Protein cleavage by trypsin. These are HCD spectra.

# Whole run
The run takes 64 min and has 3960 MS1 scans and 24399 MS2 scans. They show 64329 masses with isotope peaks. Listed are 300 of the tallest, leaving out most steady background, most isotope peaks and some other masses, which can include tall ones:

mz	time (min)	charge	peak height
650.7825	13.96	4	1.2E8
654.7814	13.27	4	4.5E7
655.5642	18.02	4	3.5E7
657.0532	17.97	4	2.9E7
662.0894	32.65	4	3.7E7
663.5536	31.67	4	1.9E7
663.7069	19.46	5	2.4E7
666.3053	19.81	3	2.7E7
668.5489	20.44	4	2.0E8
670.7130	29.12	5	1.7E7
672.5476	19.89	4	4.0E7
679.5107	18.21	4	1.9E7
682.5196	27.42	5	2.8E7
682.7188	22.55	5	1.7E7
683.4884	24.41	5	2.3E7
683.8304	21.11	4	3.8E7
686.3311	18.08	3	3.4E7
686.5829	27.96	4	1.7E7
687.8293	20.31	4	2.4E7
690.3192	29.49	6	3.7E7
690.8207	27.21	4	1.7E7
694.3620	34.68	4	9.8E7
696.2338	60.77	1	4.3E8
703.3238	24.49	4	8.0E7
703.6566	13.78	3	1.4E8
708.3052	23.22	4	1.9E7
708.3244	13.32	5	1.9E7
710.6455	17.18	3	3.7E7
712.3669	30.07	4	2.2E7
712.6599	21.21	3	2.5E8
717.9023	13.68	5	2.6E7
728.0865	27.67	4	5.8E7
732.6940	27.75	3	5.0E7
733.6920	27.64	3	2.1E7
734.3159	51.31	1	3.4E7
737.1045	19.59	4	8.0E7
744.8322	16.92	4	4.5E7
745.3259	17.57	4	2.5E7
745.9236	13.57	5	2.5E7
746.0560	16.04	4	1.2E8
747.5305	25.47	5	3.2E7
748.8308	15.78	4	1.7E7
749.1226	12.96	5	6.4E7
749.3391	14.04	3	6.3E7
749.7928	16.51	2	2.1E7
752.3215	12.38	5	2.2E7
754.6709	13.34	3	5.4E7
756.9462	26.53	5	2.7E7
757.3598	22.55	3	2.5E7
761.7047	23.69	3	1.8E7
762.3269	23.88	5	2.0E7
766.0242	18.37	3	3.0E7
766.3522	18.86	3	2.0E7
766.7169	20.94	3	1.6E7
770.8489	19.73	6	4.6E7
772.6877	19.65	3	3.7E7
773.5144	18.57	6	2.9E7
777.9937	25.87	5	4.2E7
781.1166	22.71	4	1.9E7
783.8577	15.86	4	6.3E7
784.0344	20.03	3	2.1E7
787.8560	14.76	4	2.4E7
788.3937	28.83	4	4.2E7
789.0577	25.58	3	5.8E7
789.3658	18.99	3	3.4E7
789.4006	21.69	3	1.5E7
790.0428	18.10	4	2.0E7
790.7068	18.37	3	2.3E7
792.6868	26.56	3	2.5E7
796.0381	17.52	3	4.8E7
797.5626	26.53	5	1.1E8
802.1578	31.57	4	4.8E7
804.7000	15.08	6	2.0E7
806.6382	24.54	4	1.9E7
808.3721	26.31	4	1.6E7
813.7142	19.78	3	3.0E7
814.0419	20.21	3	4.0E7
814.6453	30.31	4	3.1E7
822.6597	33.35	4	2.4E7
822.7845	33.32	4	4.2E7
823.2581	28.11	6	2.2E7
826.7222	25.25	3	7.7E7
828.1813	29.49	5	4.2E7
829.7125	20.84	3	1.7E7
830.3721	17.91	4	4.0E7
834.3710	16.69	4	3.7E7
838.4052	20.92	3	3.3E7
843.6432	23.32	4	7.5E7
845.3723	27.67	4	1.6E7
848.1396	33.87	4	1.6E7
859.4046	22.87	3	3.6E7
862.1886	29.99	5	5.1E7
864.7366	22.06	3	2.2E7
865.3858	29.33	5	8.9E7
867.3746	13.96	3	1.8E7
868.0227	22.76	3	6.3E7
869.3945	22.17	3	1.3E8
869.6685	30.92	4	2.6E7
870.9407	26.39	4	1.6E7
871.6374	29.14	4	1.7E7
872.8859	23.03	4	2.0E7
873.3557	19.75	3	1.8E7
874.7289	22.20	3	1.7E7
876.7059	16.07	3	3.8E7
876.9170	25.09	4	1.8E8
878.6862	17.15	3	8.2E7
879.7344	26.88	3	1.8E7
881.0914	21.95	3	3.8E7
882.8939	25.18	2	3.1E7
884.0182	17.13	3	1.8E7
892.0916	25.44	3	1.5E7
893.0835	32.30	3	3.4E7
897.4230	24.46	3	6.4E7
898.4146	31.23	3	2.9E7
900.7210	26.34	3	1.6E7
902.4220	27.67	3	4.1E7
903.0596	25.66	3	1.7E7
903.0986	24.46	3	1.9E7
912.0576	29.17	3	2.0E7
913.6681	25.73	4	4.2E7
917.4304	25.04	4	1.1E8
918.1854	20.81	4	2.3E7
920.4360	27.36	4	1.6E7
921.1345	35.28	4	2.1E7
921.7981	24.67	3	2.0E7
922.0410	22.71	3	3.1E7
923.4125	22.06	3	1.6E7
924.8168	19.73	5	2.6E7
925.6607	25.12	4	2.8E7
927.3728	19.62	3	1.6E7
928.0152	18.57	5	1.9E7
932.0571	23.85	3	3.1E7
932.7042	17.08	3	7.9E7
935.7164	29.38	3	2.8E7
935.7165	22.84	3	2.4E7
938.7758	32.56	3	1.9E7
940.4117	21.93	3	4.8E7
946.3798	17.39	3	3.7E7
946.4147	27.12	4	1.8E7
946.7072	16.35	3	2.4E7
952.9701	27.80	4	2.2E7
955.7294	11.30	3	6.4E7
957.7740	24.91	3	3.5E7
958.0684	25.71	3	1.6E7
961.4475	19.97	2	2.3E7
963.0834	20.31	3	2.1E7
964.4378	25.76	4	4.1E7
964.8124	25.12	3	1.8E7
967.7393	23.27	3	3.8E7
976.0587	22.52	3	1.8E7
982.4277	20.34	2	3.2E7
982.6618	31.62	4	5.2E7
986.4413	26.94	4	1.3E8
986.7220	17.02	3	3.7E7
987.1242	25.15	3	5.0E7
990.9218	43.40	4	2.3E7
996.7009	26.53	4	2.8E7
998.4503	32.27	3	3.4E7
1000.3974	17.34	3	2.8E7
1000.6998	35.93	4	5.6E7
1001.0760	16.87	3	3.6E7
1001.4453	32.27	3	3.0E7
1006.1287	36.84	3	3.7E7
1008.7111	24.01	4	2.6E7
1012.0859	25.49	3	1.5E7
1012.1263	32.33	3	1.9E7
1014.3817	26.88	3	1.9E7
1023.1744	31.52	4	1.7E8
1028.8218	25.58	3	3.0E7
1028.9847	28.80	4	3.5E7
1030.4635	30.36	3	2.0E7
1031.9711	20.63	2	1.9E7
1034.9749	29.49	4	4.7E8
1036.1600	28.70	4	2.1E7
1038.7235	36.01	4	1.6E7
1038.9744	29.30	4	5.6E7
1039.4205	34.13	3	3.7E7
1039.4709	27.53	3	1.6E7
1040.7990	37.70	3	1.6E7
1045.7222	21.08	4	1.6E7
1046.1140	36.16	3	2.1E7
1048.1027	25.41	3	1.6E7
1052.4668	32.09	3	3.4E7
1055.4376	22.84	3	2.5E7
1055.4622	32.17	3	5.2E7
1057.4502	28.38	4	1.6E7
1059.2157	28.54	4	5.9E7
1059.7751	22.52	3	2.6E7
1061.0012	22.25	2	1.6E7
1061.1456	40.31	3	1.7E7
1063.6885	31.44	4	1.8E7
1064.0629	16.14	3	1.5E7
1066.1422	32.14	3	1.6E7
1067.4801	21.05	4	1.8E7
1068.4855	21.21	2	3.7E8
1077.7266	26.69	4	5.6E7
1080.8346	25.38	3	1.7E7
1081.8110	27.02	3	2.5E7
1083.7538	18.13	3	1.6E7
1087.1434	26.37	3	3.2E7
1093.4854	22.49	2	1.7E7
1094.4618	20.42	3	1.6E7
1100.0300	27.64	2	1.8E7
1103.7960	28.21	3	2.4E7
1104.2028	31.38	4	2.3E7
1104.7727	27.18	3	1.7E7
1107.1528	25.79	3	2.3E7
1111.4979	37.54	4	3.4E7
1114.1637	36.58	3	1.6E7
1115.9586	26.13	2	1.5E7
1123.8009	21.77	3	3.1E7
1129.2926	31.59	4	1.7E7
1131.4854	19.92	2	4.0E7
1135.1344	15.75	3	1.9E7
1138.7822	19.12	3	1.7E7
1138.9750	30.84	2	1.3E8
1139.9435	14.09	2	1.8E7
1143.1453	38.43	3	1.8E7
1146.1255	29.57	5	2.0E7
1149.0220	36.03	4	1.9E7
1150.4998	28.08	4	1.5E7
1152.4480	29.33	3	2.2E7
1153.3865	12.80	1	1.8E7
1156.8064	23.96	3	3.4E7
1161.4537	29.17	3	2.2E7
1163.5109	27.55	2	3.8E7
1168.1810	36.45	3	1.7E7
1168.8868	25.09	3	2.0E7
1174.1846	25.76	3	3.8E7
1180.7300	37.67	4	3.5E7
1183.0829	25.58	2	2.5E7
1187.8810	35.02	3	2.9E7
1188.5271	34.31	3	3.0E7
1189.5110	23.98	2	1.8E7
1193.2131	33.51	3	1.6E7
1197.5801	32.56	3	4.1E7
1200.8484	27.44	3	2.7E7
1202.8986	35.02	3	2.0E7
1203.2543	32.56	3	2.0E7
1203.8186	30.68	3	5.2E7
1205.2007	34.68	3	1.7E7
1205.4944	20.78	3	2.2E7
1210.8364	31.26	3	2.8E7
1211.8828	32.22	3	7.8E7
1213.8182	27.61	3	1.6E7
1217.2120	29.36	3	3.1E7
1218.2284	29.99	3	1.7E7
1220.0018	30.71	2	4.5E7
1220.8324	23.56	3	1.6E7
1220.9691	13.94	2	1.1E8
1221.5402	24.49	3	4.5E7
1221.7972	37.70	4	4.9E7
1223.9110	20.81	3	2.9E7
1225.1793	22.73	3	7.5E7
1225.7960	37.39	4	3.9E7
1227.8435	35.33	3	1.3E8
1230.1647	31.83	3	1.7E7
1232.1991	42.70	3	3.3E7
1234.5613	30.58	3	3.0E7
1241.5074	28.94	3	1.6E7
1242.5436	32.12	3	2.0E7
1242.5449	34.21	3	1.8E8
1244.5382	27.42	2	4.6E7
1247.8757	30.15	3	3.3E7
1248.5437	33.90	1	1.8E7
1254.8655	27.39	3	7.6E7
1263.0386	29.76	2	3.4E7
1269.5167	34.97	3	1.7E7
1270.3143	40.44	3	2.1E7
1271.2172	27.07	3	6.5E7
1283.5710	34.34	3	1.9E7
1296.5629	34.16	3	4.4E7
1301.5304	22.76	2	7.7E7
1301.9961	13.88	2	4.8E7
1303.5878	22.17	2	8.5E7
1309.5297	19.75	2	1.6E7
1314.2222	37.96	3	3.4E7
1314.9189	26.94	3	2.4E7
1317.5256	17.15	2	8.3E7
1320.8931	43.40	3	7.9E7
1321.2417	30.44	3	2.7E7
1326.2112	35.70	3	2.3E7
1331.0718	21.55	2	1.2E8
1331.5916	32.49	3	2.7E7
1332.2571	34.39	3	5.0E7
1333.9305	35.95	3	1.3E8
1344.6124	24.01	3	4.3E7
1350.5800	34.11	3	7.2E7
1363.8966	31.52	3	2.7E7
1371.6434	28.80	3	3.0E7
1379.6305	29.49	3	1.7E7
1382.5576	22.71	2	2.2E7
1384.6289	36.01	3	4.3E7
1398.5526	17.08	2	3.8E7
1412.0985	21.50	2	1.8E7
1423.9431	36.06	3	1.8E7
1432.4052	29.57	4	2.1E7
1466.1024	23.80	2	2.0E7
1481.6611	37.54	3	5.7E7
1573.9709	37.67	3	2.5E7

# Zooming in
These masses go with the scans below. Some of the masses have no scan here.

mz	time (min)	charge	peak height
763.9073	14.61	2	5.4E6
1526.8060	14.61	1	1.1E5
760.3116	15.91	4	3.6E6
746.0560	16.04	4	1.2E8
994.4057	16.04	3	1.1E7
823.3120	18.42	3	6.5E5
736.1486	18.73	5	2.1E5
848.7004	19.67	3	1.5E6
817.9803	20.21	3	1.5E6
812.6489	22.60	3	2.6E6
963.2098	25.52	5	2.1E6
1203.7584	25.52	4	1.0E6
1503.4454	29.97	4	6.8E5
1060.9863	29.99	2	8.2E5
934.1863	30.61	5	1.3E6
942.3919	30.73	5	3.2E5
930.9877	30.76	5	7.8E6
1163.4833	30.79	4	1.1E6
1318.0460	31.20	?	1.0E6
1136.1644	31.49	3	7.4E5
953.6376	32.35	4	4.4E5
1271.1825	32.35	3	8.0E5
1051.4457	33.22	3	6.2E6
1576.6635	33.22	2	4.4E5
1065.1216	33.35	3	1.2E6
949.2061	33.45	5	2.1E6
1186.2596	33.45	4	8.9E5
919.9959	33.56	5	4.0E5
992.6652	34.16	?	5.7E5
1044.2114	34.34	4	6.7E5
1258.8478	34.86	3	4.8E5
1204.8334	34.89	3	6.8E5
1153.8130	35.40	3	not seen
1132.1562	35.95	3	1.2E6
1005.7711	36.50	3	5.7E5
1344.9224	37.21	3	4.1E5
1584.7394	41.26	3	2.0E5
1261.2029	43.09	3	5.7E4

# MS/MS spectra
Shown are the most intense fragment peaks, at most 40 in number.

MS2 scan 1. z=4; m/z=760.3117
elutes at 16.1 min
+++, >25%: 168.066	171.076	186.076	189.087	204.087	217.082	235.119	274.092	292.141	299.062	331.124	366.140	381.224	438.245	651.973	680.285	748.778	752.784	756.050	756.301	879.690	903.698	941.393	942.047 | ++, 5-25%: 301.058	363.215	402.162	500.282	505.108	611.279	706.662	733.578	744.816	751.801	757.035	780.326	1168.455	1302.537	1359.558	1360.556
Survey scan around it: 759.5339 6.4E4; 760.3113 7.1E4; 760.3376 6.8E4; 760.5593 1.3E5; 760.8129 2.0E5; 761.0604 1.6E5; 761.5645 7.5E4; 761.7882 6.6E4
First choice: TDNAGDQH[Carbamidomethyl]GGGGGGGGGAGAAGGGGGGENYDDPHK
Confidence: very weak, 30%
Other candidates: anything else [moderate, 70%]
Labelled peaks: {"189.087": "a2", "217.082": "b2", "331.124": "b3", "363.215": "y3-H2O", "381.224": "y3", "402.162": "b4", "611.279": "y5", "680.285": "y14^2+", "756.050": "prec-NH3^4+", "756.301": "prec-NH3^4+ iso1", "879.690": "y31^3+", "941.393": "y33^3+", "1302.537": "y13", "1359.558": "y14", "1360.556": "y14 iso1"}

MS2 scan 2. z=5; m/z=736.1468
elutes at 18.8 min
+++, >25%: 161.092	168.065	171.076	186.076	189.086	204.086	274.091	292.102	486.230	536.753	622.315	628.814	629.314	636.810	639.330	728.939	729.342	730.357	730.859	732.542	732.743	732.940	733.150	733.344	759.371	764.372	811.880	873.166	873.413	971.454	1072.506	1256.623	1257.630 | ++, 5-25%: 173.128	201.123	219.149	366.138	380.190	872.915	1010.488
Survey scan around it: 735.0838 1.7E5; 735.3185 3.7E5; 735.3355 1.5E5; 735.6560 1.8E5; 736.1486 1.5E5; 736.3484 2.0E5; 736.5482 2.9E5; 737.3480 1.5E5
First choice: TSTSLHSHTSSTHHPEVTSTSTTSITPN[Deamidated]HTSTGTR
Confidence: weak, 55%
Other candidates: anything else [weak, 45%]
Labelled peaks: {"161.092": "a2", "171.076": "b2-H2O", "173.128": "SL-CO internal", "189.086": "b2", "201.123": "SL internal", "380.190": "y7^2+", "486.230": "y9^2+", "536.753": "y10^2+", "622.315": "y6", "636.810": "y12^2+", "729.342": "y14-NH3^2+", "732.542": "prec-H2O^5+", "732.743": "prec-NH3^5+", "732.940": "prec-NH3^5+ iso1", "759.371": "y7", "971.454": "y9", "1072.506": "y10"}

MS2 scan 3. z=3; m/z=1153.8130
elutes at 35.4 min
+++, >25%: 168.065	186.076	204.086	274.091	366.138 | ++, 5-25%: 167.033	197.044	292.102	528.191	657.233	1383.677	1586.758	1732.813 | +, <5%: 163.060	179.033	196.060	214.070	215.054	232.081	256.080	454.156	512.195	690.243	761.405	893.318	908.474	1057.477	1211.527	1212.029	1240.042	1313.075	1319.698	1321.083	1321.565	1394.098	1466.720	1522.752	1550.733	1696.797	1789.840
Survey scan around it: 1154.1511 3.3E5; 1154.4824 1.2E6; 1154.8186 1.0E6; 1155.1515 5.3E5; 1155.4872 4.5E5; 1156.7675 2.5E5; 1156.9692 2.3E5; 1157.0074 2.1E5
First choice: none found

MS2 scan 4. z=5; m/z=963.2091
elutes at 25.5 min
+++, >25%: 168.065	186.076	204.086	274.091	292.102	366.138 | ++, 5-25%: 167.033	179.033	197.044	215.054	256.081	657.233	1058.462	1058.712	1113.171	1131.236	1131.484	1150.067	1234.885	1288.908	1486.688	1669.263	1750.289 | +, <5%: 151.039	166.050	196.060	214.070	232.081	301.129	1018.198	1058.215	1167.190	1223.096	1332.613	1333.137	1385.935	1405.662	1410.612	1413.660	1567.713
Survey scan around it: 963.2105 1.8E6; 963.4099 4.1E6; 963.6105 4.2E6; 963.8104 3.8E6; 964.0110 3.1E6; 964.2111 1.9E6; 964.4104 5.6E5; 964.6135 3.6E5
First choice: unassigned

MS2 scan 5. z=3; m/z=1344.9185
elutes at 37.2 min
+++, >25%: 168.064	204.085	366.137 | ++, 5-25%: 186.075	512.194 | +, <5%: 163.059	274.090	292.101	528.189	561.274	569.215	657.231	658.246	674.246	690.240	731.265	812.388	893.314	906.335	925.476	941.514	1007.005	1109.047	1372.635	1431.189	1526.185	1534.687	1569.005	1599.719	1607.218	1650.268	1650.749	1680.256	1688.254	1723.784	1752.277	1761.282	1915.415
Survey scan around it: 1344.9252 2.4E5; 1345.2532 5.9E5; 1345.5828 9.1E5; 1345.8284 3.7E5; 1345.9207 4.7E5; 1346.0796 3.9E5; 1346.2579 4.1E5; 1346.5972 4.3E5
First choice: unidentified

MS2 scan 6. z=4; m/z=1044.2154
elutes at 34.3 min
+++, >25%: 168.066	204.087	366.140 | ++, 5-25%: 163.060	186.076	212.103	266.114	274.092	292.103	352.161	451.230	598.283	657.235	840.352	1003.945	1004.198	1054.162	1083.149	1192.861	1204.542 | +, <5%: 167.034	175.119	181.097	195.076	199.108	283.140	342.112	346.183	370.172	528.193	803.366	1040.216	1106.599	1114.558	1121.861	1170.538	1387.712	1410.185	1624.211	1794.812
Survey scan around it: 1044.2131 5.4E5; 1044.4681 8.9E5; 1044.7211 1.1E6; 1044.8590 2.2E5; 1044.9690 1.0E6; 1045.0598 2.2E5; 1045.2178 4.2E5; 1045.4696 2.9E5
First choice: no confident match

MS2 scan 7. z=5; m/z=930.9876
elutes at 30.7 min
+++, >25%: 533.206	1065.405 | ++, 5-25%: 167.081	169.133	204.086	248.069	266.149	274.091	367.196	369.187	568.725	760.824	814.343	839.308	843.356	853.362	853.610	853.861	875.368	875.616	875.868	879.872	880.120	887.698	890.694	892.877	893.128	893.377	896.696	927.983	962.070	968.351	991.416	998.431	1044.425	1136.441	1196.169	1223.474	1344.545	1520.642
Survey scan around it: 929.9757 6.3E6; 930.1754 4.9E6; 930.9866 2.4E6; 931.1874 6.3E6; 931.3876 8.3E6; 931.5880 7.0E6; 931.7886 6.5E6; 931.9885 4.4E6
First choice: RPDFC[Carbamidomethyl]PLQC[Carbamidomethyl]PAHSHYELC[Carbamidomethyl]GDSC[Carbamidomethyl]PVSC[Carbamidomethyl]PSLSAPEGC[Carbamidomethyl]ESAC[Carbamidomethyl]R
Confidence: strong, 90%
Other candidates: none found
Labelled peaks: {"248.069": "SC[Carbamidomethyl] internal", "369.187": "b3", "533.206": "y9^2+", "568.725": "y10^2+", "760.824": "y14^2+", "814.343": "b20^3+", "839.308": "y7", "843.356": "b21^3+", "896.696": "b22^3+", "962.070": "b24^3+", "968.351": "y8", "998.431": "b16^2+", "1044.425": "b26^3+", "1065.405": "y9", "1136.441": "y10", "1196.169": "b31^3+", "1223.474": "y11", "1344.545": "b22^2+", "1520.642": "y14"}

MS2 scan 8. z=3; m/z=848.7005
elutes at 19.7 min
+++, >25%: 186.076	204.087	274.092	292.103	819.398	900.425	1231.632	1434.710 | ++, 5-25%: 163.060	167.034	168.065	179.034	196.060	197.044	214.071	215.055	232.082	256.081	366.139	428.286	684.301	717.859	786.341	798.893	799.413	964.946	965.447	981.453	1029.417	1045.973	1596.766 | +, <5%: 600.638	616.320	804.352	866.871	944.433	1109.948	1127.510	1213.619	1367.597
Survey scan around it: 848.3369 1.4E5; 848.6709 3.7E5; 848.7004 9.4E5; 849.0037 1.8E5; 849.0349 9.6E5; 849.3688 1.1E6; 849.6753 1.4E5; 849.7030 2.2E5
First choice: none found

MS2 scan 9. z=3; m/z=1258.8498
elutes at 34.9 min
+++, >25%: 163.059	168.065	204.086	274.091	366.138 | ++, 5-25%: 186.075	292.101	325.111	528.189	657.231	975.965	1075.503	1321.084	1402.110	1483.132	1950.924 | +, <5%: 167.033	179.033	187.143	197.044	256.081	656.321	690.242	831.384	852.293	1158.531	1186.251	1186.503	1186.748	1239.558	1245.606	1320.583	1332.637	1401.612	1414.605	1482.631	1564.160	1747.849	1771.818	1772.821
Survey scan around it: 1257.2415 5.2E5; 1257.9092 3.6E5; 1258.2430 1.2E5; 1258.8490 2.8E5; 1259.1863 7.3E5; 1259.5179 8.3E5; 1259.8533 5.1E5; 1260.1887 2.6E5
First choice: TLNSSGLPFGSYTFEK, glycosylated (about 2027 Da of glycan, composition uncertain)
Confidence: strong, 90%
Other candidates: none found
Labelled peaks: {"168.065": "ox HexNAc-2H2O", "186.075": "ox HexNAc-H2O", "187.143": "a2", "204.086": "ox HexNAc", "366.138": "ox HexHexNAc", "528.189": "ox Hex2HexNAc", "656.321": "b7-NH3", "831.384": "y7", "975.965": "Y1^2+", "1075.503": "y9", "1158.531": "Y3^2+", "1239.558": "Y4^2+", "1245.606": "y11", "1320.583": "Y5^2+", "1321.084": "Y5^2+ iso1", "1332.637": "y12", "1747.849": "Y0", "1950.924": "Y1"}

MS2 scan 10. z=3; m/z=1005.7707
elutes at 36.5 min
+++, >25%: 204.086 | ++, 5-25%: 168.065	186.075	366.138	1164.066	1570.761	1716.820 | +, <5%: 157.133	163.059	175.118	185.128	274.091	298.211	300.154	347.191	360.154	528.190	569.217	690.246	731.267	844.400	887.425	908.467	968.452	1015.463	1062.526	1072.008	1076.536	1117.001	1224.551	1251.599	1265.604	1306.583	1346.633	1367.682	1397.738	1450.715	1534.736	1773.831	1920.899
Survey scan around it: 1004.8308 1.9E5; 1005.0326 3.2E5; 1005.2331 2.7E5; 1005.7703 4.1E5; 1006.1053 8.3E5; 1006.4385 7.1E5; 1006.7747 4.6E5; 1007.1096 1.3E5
First choice: unassigned

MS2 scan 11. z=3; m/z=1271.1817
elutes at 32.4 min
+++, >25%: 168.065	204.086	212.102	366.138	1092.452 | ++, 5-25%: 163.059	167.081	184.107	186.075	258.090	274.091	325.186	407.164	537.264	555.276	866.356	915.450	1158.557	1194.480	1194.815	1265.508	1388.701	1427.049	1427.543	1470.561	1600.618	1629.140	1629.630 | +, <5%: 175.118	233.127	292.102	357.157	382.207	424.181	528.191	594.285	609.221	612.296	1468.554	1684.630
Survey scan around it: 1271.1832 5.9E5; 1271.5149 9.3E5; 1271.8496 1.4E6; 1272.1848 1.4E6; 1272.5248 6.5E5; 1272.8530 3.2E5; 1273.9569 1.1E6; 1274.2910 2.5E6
First choice: ETPNLGPYSPC[Carbamidomethyl]VLC[Carbamidomethyl]AC[Carbamidomethyl]NGHSETC[Carbamidomethyl]DPETGVC[Carbamidomethyl]NC[Carbamidomethyl]R
Confidence: strong, 90%
Other candidates: none found
Labelled peaks: {"175.118": "y1", "325.186": "PNL internal", "357.157": "PC[Carbamidomethyl]V internal", "382.207": "PNLG internal", "424.181": "b4-H2O", "537.264": "b5-H2O", "555.276": "b5", "594.285": "b6-H2O", "609.221": "y4", "612.296": "b6", "866.356": "y7", "1092.452": "y9", "1194.480": "y31^3+", "1194.815": "y31^3+ iso1", "1265.508": "prec-NH3^3+", "1427.049": "y24^2+", "1427.543": "y24^2+ iso1", "1468.554": "y12", "1470.561": "y25^2+", "1600.618": "y27^2+", "1629.140": "y28^2+", "1629.630": "y28^2+ iso1", "1684.630": "y14"}

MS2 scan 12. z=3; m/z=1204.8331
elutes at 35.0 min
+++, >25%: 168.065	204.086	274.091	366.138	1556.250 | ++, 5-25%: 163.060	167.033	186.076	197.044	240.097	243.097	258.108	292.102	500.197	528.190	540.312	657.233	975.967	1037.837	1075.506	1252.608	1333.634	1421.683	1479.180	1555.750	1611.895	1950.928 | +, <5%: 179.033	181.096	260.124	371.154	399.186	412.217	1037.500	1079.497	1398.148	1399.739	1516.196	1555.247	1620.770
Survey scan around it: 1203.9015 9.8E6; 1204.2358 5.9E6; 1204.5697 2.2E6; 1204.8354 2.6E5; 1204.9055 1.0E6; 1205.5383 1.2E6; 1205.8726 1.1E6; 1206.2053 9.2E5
First choice: unidentified

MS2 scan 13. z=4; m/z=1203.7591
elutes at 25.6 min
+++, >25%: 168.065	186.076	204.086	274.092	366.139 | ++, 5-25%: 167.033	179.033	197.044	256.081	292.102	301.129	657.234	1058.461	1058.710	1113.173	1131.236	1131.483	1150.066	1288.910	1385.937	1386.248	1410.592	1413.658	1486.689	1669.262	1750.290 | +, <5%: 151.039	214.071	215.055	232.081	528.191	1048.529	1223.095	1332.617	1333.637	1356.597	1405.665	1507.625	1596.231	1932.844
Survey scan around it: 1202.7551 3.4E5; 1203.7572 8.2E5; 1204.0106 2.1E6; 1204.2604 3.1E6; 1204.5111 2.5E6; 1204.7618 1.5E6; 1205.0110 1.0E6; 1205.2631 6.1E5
First choice: none found

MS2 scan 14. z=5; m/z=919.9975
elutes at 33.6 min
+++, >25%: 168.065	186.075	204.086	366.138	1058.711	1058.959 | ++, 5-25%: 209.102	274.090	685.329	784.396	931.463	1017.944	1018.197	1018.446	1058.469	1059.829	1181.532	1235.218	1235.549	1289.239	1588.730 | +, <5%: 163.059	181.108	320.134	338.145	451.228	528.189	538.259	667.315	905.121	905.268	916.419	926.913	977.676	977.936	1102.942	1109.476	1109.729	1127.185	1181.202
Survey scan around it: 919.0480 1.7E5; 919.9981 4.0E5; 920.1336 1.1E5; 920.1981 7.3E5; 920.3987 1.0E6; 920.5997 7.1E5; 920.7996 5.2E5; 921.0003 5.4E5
First choice: HAELSFVFLTDGVTGNDSLHESAHSM[Oxidation]R with an N-glycan of about 1623 Da, composition not settled
Confidence: strong, 90%
Other candidates: none found
Labelled peaks: {"168.065": "ox HexNAc-2H2O", "181.108": "a2", "186.075": "ox HexNAc-H2O", "204.086": "ox HexNAc", "209.102": "b2", "320.134": "b3-H2O", "338.145": "b3", "366.138": "ox HexHexNAc", "451.228": "b4", "528.189": "ox Hex2HexNAc", "538.259": "b5", "667.315": "b6-H2O", "685.329": "b6", "784.396": "b7", "931.463": "b8", "1127.185": "Y2^3+", "1181.202": "Y3^3+", "1181.532": "Y3^3+ iso1", "1235.218": "Y4^3+", "1235.549": "Y4^3+ iso1", "1289.239": "Y5^3+", "1588.730": "Y1^2+"}

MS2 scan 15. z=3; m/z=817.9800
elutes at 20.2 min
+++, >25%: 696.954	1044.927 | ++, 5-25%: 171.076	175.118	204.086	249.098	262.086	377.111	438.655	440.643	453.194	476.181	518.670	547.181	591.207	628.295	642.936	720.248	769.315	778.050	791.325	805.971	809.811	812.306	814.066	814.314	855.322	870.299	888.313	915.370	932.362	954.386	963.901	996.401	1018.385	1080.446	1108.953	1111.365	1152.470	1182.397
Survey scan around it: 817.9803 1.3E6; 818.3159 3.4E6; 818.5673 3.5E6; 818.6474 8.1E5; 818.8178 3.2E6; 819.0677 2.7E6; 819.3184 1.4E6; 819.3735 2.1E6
First choice: QHMDSDSSPSSSSTYC[Carbamidomethyl]NQMM[Oxidation]R
Confidence: weak, 45%
Other candidates: QHMDSDSSPSSSSTYC[Carbamidomethyl]NQM[Oxidation]MR [weak, 45%]
Localization is not certain.
Labelled peaks for the leading candidate: {"175.118": "y1", "249.098": "b2-NH3", "453.194": "y3", "791.325": "y6-CH4SO", "812.306": "prec-NH3^3+", "855.322": "y6", "870.299": "b8-H2O", "888.313": "b8", "954.386": "y7-CH4SO", "1018.385": "y7"}

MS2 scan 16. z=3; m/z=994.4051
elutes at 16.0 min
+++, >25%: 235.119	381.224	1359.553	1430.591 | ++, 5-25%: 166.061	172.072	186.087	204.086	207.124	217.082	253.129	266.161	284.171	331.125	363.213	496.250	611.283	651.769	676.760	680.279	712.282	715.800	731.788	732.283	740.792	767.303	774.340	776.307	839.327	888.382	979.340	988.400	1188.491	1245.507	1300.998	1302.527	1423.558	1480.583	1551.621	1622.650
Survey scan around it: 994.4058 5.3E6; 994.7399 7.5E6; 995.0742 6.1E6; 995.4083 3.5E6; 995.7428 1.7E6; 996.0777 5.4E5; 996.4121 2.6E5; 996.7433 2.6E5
First choice: TDNAGDQHGGGGGGGGGAGAAGGGGGGENYDDPHK
Confidence: very strong, 99%
Other candidates: none found
Labelled peaks: {"172.072": "GGG internal", "186.087": "NA internal", "207.124": "PH-CO internal", "217.082": "b2", "235.119": "PH internal", "266.161": "y2-H2O", "284.171": "y2", "331.125": "b3", "363.213": "y3-H2O", "381.224": "y3", "496.250": "y4", "611.283": "y5", "651.769": "y13^2+", "676.760": "b17^2+", "680.279": "y14^2+", "712.282": "b18^2+", "715.800": "y15^2+", "731.788": "b19-H2O^2+", "732.283": "b19-NH3^2+", "740.792": "b19^2+", "767.303": "b20-H2O^2+", "774.340": "y6", "776.307": "b20^2+", "839.327": "b8", "888.382": "y7", "988.400": "prec-H2O^3+", "1188.491": "y11", "1245.507": "y12", "1300.998": "b32^2+", "1302.527": "y13", "1359.553": "y14", "1423.558": "b18", "1430.591": "y15", "1480.583": "b19", "1551.621": "b20", "1622.650": "b21"}

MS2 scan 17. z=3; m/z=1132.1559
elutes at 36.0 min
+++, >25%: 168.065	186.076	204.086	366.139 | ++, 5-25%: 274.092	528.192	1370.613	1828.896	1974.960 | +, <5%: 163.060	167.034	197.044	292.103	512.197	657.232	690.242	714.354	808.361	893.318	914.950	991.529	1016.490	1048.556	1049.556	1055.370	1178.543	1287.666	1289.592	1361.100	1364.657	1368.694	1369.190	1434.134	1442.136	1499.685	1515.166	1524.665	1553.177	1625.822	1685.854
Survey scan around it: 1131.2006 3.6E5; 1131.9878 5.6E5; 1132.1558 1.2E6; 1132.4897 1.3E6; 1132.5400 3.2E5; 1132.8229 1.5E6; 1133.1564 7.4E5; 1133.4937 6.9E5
First choice: not identified

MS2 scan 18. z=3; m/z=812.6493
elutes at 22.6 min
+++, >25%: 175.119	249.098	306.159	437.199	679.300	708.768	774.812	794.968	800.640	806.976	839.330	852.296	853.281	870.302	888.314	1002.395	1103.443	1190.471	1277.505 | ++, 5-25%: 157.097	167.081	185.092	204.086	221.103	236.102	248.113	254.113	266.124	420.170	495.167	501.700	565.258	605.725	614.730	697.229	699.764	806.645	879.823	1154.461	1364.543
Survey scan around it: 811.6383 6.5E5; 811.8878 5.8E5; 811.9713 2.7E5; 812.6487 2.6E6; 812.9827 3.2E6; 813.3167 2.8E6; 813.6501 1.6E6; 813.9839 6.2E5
First choice: QHMDSDSSPSSSSTYC[Carbamidomethyl]NQMMR
Confidence: very strong, 99%
Other candidates: none found
Labelled peaks: {"157.097": "SP-CO internal", "167.081": "SP-H2O internal", "175.119": "y1", "185.092": "SP internal", "248.113": "b2-H2O", "249.098": "b2-NH3", "266.124": "b2", "306.159": "y2", "420.170": "y6^2+", "437.199": "y3", "495.167": "b4-NH3", "501.700": "y7^2+", "565.258": "y4", "614.730": "b12-H2O^2+", "679.300": "y5", "697.229": "b6-NH3", "708.768": "b14-H2O^2+", "774.812": "y13^2+", "806.645": "prec-H2O^3+", "806.976": "prec-NH3^3+", "839.330": "y6", "870.302": "b8-H2O", "888.314": "b8", "1002.395": "y7", "1103.443": "y8", "1190.471": "y9", "1277.505": "y10", "1364.543": "y11"}

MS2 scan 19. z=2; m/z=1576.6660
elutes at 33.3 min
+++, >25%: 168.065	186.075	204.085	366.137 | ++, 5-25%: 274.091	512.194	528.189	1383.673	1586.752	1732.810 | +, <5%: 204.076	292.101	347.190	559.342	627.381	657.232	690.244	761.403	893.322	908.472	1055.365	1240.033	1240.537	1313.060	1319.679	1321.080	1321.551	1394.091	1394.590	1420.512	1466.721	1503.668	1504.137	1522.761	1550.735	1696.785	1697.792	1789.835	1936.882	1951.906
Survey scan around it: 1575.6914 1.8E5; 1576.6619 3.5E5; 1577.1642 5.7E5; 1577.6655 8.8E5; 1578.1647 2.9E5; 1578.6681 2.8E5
First choice: NM[Oxidation]TLFSDLVAEK, glycosylated (about 1769 Da of glycan, composition uncertain)
Confidence: strong, 90%
Other candidates: none found
Labelled peaks: {"168.065": "ox HexNAc-2H2O", "186.075": "ox HexNAc-H2O", "204.085": "ox HexNAc", "347.190": "y3", "366.137": "ox HexHexNAc", "512.194": "ox HexHexNAcFuc", "528.189": "ox Hex2HexNAc", "559.342": "y5", "761.403": "y7", "908.472": "y8", "1383.673": "Y0", "1586.752": "Y1", "1732.810": "Y1+Fuc", "1789.835": "Y2", "1951.906": "Y3"}

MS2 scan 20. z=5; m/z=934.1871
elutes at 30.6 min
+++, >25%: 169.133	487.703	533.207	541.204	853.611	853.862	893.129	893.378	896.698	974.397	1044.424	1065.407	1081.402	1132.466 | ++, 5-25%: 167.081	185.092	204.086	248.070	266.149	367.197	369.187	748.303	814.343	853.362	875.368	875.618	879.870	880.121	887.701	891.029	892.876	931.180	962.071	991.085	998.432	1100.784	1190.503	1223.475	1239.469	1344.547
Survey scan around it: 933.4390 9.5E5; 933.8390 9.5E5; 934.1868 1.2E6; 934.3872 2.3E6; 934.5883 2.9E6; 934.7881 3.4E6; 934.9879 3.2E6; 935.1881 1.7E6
First choice: RPDFC[Carbamidomethyl]PLQC[Carbamidomethyl]PAHSHYELC[Carbamidomethyl]GDSC[Carbamidomethyl]PVSC[Carbamidomethyl]PSLSAP[Oxidation]EGC[Carbamidomethyl]ESAC[Carbamidomethyl]R
Confidence: very weak, 15%
Other candidates: RPDFC[Carbamidomethyl]PLQC[Carbamidomethyl]PAHSHYELC[Carbamidomethyl]GDSC[Carbamidomethyl]P[Oxidation]VSC[Carbamidomethyl]PSLSAPEGC[Carbamidomethyl]ESAC[Carbamidomethyl]R [very weak, 5%]; RPDFC[Carbamidomethyl]PLQC[Carbamidomethyl]PAHSHYELC[Carbamidomethyl]GDSC[Carbamidomethyl]PVSC[Carbamidomethyl]P[Oxidation]SLSAPEGC[Carbamidomethyl]ESAC[Carbamidomethyl]R [very weak, 5%]; anything else [moderate, 75%]
Localization is not certain.
Labelled peaks for the leading candidate: {"369.187": "b3", "541.204": "y9^2+", "814.343": "b20^3+", "896.698": "b22^3+", "962.071": "b24^3+", "991.085": "b25^3+", "998.432": "b16^2+", "1044.424": "b26^3+", "1081.402": "y9", "1239.469": "y11", "1344.547": "b22^2+"}

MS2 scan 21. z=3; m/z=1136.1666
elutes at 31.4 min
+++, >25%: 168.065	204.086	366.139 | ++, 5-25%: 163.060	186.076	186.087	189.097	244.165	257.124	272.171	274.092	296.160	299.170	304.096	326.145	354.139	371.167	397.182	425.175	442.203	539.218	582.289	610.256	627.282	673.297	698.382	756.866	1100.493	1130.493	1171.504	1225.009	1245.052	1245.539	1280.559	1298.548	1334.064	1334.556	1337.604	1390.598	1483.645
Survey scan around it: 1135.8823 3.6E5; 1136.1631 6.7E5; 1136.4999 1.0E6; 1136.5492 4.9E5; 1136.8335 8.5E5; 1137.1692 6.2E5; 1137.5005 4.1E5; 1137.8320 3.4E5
First choice: GGGQAANALAFGNSWQEETRP[Oxidation]GC[Carbamidomethyl]GATEPGDC[Carbamidomethyl]PK
Confidence: very weak, 30%
Other candidates: anything else [moderate, 70%]
Labelled peaks: {"244.165": "y2", "257.124": "GQA internal", "299.170": "NAL internal", "354.139": "b5-NH3", "371.167": "b5", "425.175": "b6-NH3", "442.203": "b6", "539.218": "b7-NH3", "610.256": "b8-NH3", "627.282": "b8", "673.297": "y6", "1130.493": "prec-NH3^3+", "1225.009": "y22^2+", "1298.548": "y23^2+", "1334.064": "y24^2+", "1334.556": "y24^2+ iso1", "1390.598": "y25^2+"}

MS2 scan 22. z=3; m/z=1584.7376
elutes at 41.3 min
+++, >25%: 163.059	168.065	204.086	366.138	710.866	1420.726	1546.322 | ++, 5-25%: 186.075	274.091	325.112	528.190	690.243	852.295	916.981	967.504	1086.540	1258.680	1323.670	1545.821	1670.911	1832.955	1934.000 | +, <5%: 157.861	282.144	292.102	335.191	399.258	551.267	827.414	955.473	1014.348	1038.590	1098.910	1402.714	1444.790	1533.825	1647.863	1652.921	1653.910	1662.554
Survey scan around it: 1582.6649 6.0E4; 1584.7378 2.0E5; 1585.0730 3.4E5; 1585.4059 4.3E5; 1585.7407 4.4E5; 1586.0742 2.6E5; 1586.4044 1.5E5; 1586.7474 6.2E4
First choice: not identified

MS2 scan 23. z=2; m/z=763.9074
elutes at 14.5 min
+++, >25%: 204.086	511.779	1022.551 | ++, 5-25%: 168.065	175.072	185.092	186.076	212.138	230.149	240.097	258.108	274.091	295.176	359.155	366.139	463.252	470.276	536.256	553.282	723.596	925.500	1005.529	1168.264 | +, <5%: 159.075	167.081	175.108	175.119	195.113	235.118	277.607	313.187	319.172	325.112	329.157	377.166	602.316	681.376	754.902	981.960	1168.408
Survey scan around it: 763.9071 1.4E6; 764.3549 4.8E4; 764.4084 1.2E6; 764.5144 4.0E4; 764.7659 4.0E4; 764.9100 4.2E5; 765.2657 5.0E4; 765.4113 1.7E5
First choice: SSTTKPPFKPHGSR
Confidence: very strong, 99%
Other candidates: none found
Labelled peaks: {"175.072": "b2", "175.119": "y1", "195.113": "PP internal", "212.138": "TK-H2O internal", "230.149": "TK internal", "235.118": "PH internal", "258.108": "b3-H2O", "319.172": "y3", "359.155": "b4-H2O", "377.166": "b4", "463.252": "y8^2+", "470.276": "KPPF internal", "511.779": "y9^2+", "536.256": "y5-NH3", "553.282": "y5", "602.316": "b6", "681.376": "y6", "754.902": "prec-H2O^2+", "925.500": "y8", "1005.529": "y9-NH3", "1022.551": "y9"}

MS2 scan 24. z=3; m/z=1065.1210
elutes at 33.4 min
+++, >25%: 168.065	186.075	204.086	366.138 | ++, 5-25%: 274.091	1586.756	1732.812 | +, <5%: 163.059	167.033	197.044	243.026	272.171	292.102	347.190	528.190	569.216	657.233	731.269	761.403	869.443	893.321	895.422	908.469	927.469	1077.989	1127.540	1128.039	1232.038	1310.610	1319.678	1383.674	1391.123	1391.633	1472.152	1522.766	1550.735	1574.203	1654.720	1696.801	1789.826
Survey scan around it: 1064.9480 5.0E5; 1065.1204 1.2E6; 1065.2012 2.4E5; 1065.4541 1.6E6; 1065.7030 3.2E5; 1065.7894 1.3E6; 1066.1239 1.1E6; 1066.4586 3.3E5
First choice: NM[Oxidation]TLFSDLVAEK plus an N-glycan near 1810 Da; its composition is open
Confidence: strong, 90%
Other candidates: none found
Labelled peaks: {"168.065": "ox HexNAc-2H2O", "186.075": "ox HexNAc-H2O", "204.086": "ox HexNAc", "347.190": "y3", "366.138": "ox HexHexNAc", "528.190": "ox Hex2HexNAc", "761.403": "y7", "895.422": "Y2^2+", "908.469": "y8", "1383.674": "Y0", "1586.756": "Y1", "1732.812": "Y1+Fuc", "1789.826": "Y2"}

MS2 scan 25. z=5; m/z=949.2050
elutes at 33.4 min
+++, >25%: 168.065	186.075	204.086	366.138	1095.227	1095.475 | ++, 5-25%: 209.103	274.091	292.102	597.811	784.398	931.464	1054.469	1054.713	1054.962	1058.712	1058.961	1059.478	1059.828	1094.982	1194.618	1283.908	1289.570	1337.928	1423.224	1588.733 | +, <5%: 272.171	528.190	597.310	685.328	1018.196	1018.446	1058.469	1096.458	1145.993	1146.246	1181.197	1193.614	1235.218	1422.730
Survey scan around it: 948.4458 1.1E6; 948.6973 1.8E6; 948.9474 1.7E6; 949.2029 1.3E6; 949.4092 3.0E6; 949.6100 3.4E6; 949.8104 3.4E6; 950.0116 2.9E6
First choice: none found

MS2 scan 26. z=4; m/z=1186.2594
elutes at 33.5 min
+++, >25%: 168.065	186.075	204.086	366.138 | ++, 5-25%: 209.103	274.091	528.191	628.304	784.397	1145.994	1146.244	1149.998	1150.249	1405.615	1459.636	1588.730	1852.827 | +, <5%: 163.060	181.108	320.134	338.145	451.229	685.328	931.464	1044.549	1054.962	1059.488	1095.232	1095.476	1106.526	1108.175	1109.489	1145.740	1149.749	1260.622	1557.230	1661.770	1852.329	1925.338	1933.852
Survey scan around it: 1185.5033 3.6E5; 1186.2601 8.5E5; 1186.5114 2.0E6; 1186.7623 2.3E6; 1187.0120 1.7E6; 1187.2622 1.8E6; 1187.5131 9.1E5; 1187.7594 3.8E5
First choice: HAELSFVFLTDGVTGNDSLHESAHSM[Oxidation]R with an N-glycan of about 1769 Da, composition not settled
Confidence: strong, 90%
Other candidates: none found
Labelled peaks: {"168.065": "ox HexNAc-2H2O", "181.108": "a2", "186.075": "ox HexNAc-H2O", "204.086": "ox HexNAc", "209.103": "b2", "320.134": "b3-H2O", "338.145": "b3", "366.138": "ox HexHexNAc", "451.229": "b4", "528.191": "ox Hex2HexNAc", "685.328": "b6", "784.397": "b7", "931.464": "b8", "1044.549": "b9", "1059.488": "Y1^3+", "1106.526": "y10-CH4SO", "1108.175": "Y1+Fuc^3+", "1260.622": "b11", "1588.730": "Y1^2+", "1661.770": "Y1+Fuc^2+", "1852.329": "Y4^2+", "1852.827": "Y4^2+ iso1"}

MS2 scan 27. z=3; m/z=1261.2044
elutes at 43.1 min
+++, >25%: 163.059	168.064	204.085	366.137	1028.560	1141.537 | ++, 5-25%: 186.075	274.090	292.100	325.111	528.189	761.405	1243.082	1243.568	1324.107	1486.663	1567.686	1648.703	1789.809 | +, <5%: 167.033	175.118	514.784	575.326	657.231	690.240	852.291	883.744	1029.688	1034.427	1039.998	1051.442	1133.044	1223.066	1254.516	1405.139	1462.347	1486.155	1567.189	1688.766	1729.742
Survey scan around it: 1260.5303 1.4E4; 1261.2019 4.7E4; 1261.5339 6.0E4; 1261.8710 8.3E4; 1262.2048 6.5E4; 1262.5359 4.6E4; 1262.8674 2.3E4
First choice: TGYSGPNC[Carbamidomethyl]TIPGLWTWLR, glycosylated (about 1703 Da of glycan, composition uncertain)
Confidence: strong, 90%
Other candidates: none found
Labelled peaks: {"168.064": "ox HexNAc-2H2O", "175.118": "y1", "186.075": "ox HexNAc-H2O", "204.085": "ox HexNAc", "366.137": "ox HexHexNAc", "514.784": "y8^2+", "528.189": "ox Hex2HexNAc", "575.326": "y4", "761.405": "y5", "1028.560": "y8", "1039.998": "Y0^2+", "1051.442": "b10", "1141.537": "Y1^2+", "1243.082": "Y2^2+", "1324.107": "Y3^2+", "1405.139": "Y4^2+", "1486.155": "Y5^2+", "1486.663": "b14-H2O"}

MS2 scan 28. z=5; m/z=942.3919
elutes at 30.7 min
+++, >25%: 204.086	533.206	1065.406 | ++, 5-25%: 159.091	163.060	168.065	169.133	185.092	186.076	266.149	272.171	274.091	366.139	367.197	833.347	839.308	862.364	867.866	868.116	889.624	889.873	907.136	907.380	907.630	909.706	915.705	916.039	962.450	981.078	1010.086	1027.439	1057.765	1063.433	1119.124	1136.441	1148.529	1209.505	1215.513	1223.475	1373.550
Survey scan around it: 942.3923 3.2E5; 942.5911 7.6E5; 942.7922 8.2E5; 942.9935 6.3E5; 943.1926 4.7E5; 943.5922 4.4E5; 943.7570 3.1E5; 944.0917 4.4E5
First choice: unassigned

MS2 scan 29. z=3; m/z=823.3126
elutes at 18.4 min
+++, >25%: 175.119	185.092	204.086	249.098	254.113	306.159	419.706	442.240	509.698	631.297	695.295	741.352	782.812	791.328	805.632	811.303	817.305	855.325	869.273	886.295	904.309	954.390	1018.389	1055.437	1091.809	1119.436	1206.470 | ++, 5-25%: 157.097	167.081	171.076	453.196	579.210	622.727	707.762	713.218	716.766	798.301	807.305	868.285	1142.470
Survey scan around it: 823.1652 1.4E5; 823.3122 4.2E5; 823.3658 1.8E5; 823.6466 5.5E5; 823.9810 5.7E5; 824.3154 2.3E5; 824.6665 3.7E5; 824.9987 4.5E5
First choice: QHM[Oxidation]DSDSSPSSSSTYC[Carbamidomethyl]NQM[Oxidation]MR
Confidence: moderate, 75%
Other candidates: QHM[Oxidation]DSDSSPSSSSTYC[Carbamidomethyl]NQMM[Oxidation]R [very weak, 10%]
Localization is not certain.
Labelled peaks for the leading candidate: {"157.097": "SP-CO internal", "167.081": "SP-H2O internal", "175.119": "y1", "185.092": "SP internal", "249.098": "b2-NH3", "306.159": "y2", "453.196": "y3", "509.698": "y7^2+", "579.210": "b11-H2O^2+", "622.727": "b12-H2O^2+", "631.297": "y5-CH4SO", "695.295": "y5", "713.218": "b6-NH3", "716.766": "b14-H2O^2+", "782.812": "y13^2+", "791.328": "y6-CH4SO", "798.301": "b15-H2O^2+", "807.305": "b15^2+", "817.305": "prec-H2O^3+", "855.325": "y6", "886.295": "b8-H2O", "904.309": "b8", "954.390": "y7-CH4SO", "1018.389": "y7", "1055.437": "y8-CH4SO", "1119.436": "y8", "1142.470": "y9-CH4SO", "1206.470": "y9"}

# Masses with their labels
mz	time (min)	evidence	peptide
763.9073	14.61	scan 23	SSTTKPPFKPHGSR
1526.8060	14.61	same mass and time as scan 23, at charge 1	SSTTKPPFKPHGSR
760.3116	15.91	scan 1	TDNAGDQH[Carbamidomethyl]GGGGGGGGGAGAAGGGGGGENYDDPHK (only a guess)
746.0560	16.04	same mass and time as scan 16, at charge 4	TDNAGDQHGGGGGGGGGAGAAGGGGGGENYDDPHK
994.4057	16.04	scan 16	TDNAGDQHGGGGGGGGGAGAAGGGGGGENYDDPHK
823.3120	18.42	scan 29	QHM[Oxidation]DSDSSPSSSSTYC[Carbamidomethyl]NQM[Oxidation]MR (site uncertain)
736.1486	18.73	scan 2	TSTSLHSHTSSTHHPEVTSTSTTSITPN[Deamidated]HTSTGTR (uncertain)
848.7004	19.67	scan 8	unassigned
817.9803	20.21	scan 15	QHMDSDSSPSSSSTYC[Carbamidomethyl]NQMM[Oxidation]R (site uncertain)
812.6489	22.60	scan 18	QHMDSDSSPSSSSTYC[Carbamidomethyl]NQMMR
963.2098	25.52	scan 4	unassigned
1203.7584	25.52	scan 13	unassigned
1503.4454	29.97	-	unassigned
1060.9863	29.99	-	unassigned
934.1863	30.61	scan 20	RPDFC[Carbamidomethyl]PLQC[Carbamidomethyl]PAHSHYELC[Carbamidomethyl]GDSC[Carbamidomethyl]PVSC[Carbamidomethyl]PSLSAP[Oxidation]EGC[Carbamidomethyl]ESAC[Carbamidomethyl]R (only a guess)
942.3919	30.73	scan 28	unassigned
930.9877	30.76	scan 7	RPDFC[Carbamidomethyl]PLQC[Carbamidomethyl]PAHSHYELC[Carbamidomethyl]GDSC[Carbamidomethyl]PVSC[Carbamidomethyl]PSLSAPEGC[Carbamidomethyl]ESAC[Carbamidomethyl]R
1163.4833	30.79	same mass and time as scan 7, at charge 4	RPDFC[Carbamidomethyl]PLQC[Carbamidomethyl]PAHSHYELC[Carbamidomethyl]GDSC[Carbamidomethyl]PVSC[Carbamidomethyl]PSLSAPEGC[Carbamidomethyl]ESAC[Carbamidomethyl]R
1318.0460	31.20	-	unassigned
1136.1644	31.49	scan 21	GGGQAANALAFGNSWQEETRP[Oxidation]GC[Carbamidomethyl]GATEPGDC[Carbamidomethyl]PK (only a guess)
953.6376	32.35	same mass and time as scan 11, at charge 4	ETPNLGPYSPC[Carbamidomethyl]VLC[Carbamidomethyl]AC[Carbamidomethyl]NGHSETC[Carbamidomethyl]DPETGVC[Carbamidomethyl]NC[Carbamidomethyl]R
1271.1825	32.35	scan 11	ETPNLGPYSPC[Carbamidomethyl]VLC[Carbamidomethyl]AC[Carbamidomethyl]NGHSETC[Carbamidomethyl]DPETGVC[Carbamidomethyl]NC[Carbamidomethyl]R
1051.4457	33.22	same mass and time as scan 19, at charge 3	NM[Oxidation]TLFSDLVAEK with an N-glycan of about 1769 Da, composition not settled
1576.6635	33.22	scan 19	NM[Oxidation]TLFSDLVAEK carrying about 1769 Da of N-glycan of unsettled composition
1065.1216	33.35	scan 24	NM[Oxidation]TLFSDLVAEK carrying about 1810 Da of N-glycan of unsettled composition
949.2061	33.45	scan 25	unassigned
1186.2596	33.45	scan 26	HAELSFVFLTDGVTGNDSLHESAHSM[Oxidation]R carrying about 1769 Da of N-glycan of unsettled composition
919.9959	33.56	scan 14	HAELSFVFLTDGVTGNDSLHESAHSM[Oxidation]R plus an N-glycan near 1623 Da; its composition is open
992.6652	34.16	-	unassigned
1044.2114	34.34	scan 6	unassigned
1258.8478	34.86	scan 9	TLNSSGLPFGSYTFEK with an N-glycan of about 2027 Da, composition not settled
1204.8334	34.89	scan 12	unassigned
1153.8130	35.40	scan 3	unassigned
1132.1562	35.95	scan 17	unassigned
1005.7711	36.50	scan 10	unassigned
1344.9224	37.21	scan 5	unassigned
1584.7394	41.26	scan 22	unassigned
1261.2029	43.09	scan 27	TGYSGPNC[Carbamidomethyl]TIPGLWTWLR plus an N-glycan near 1703 Da; its composition is open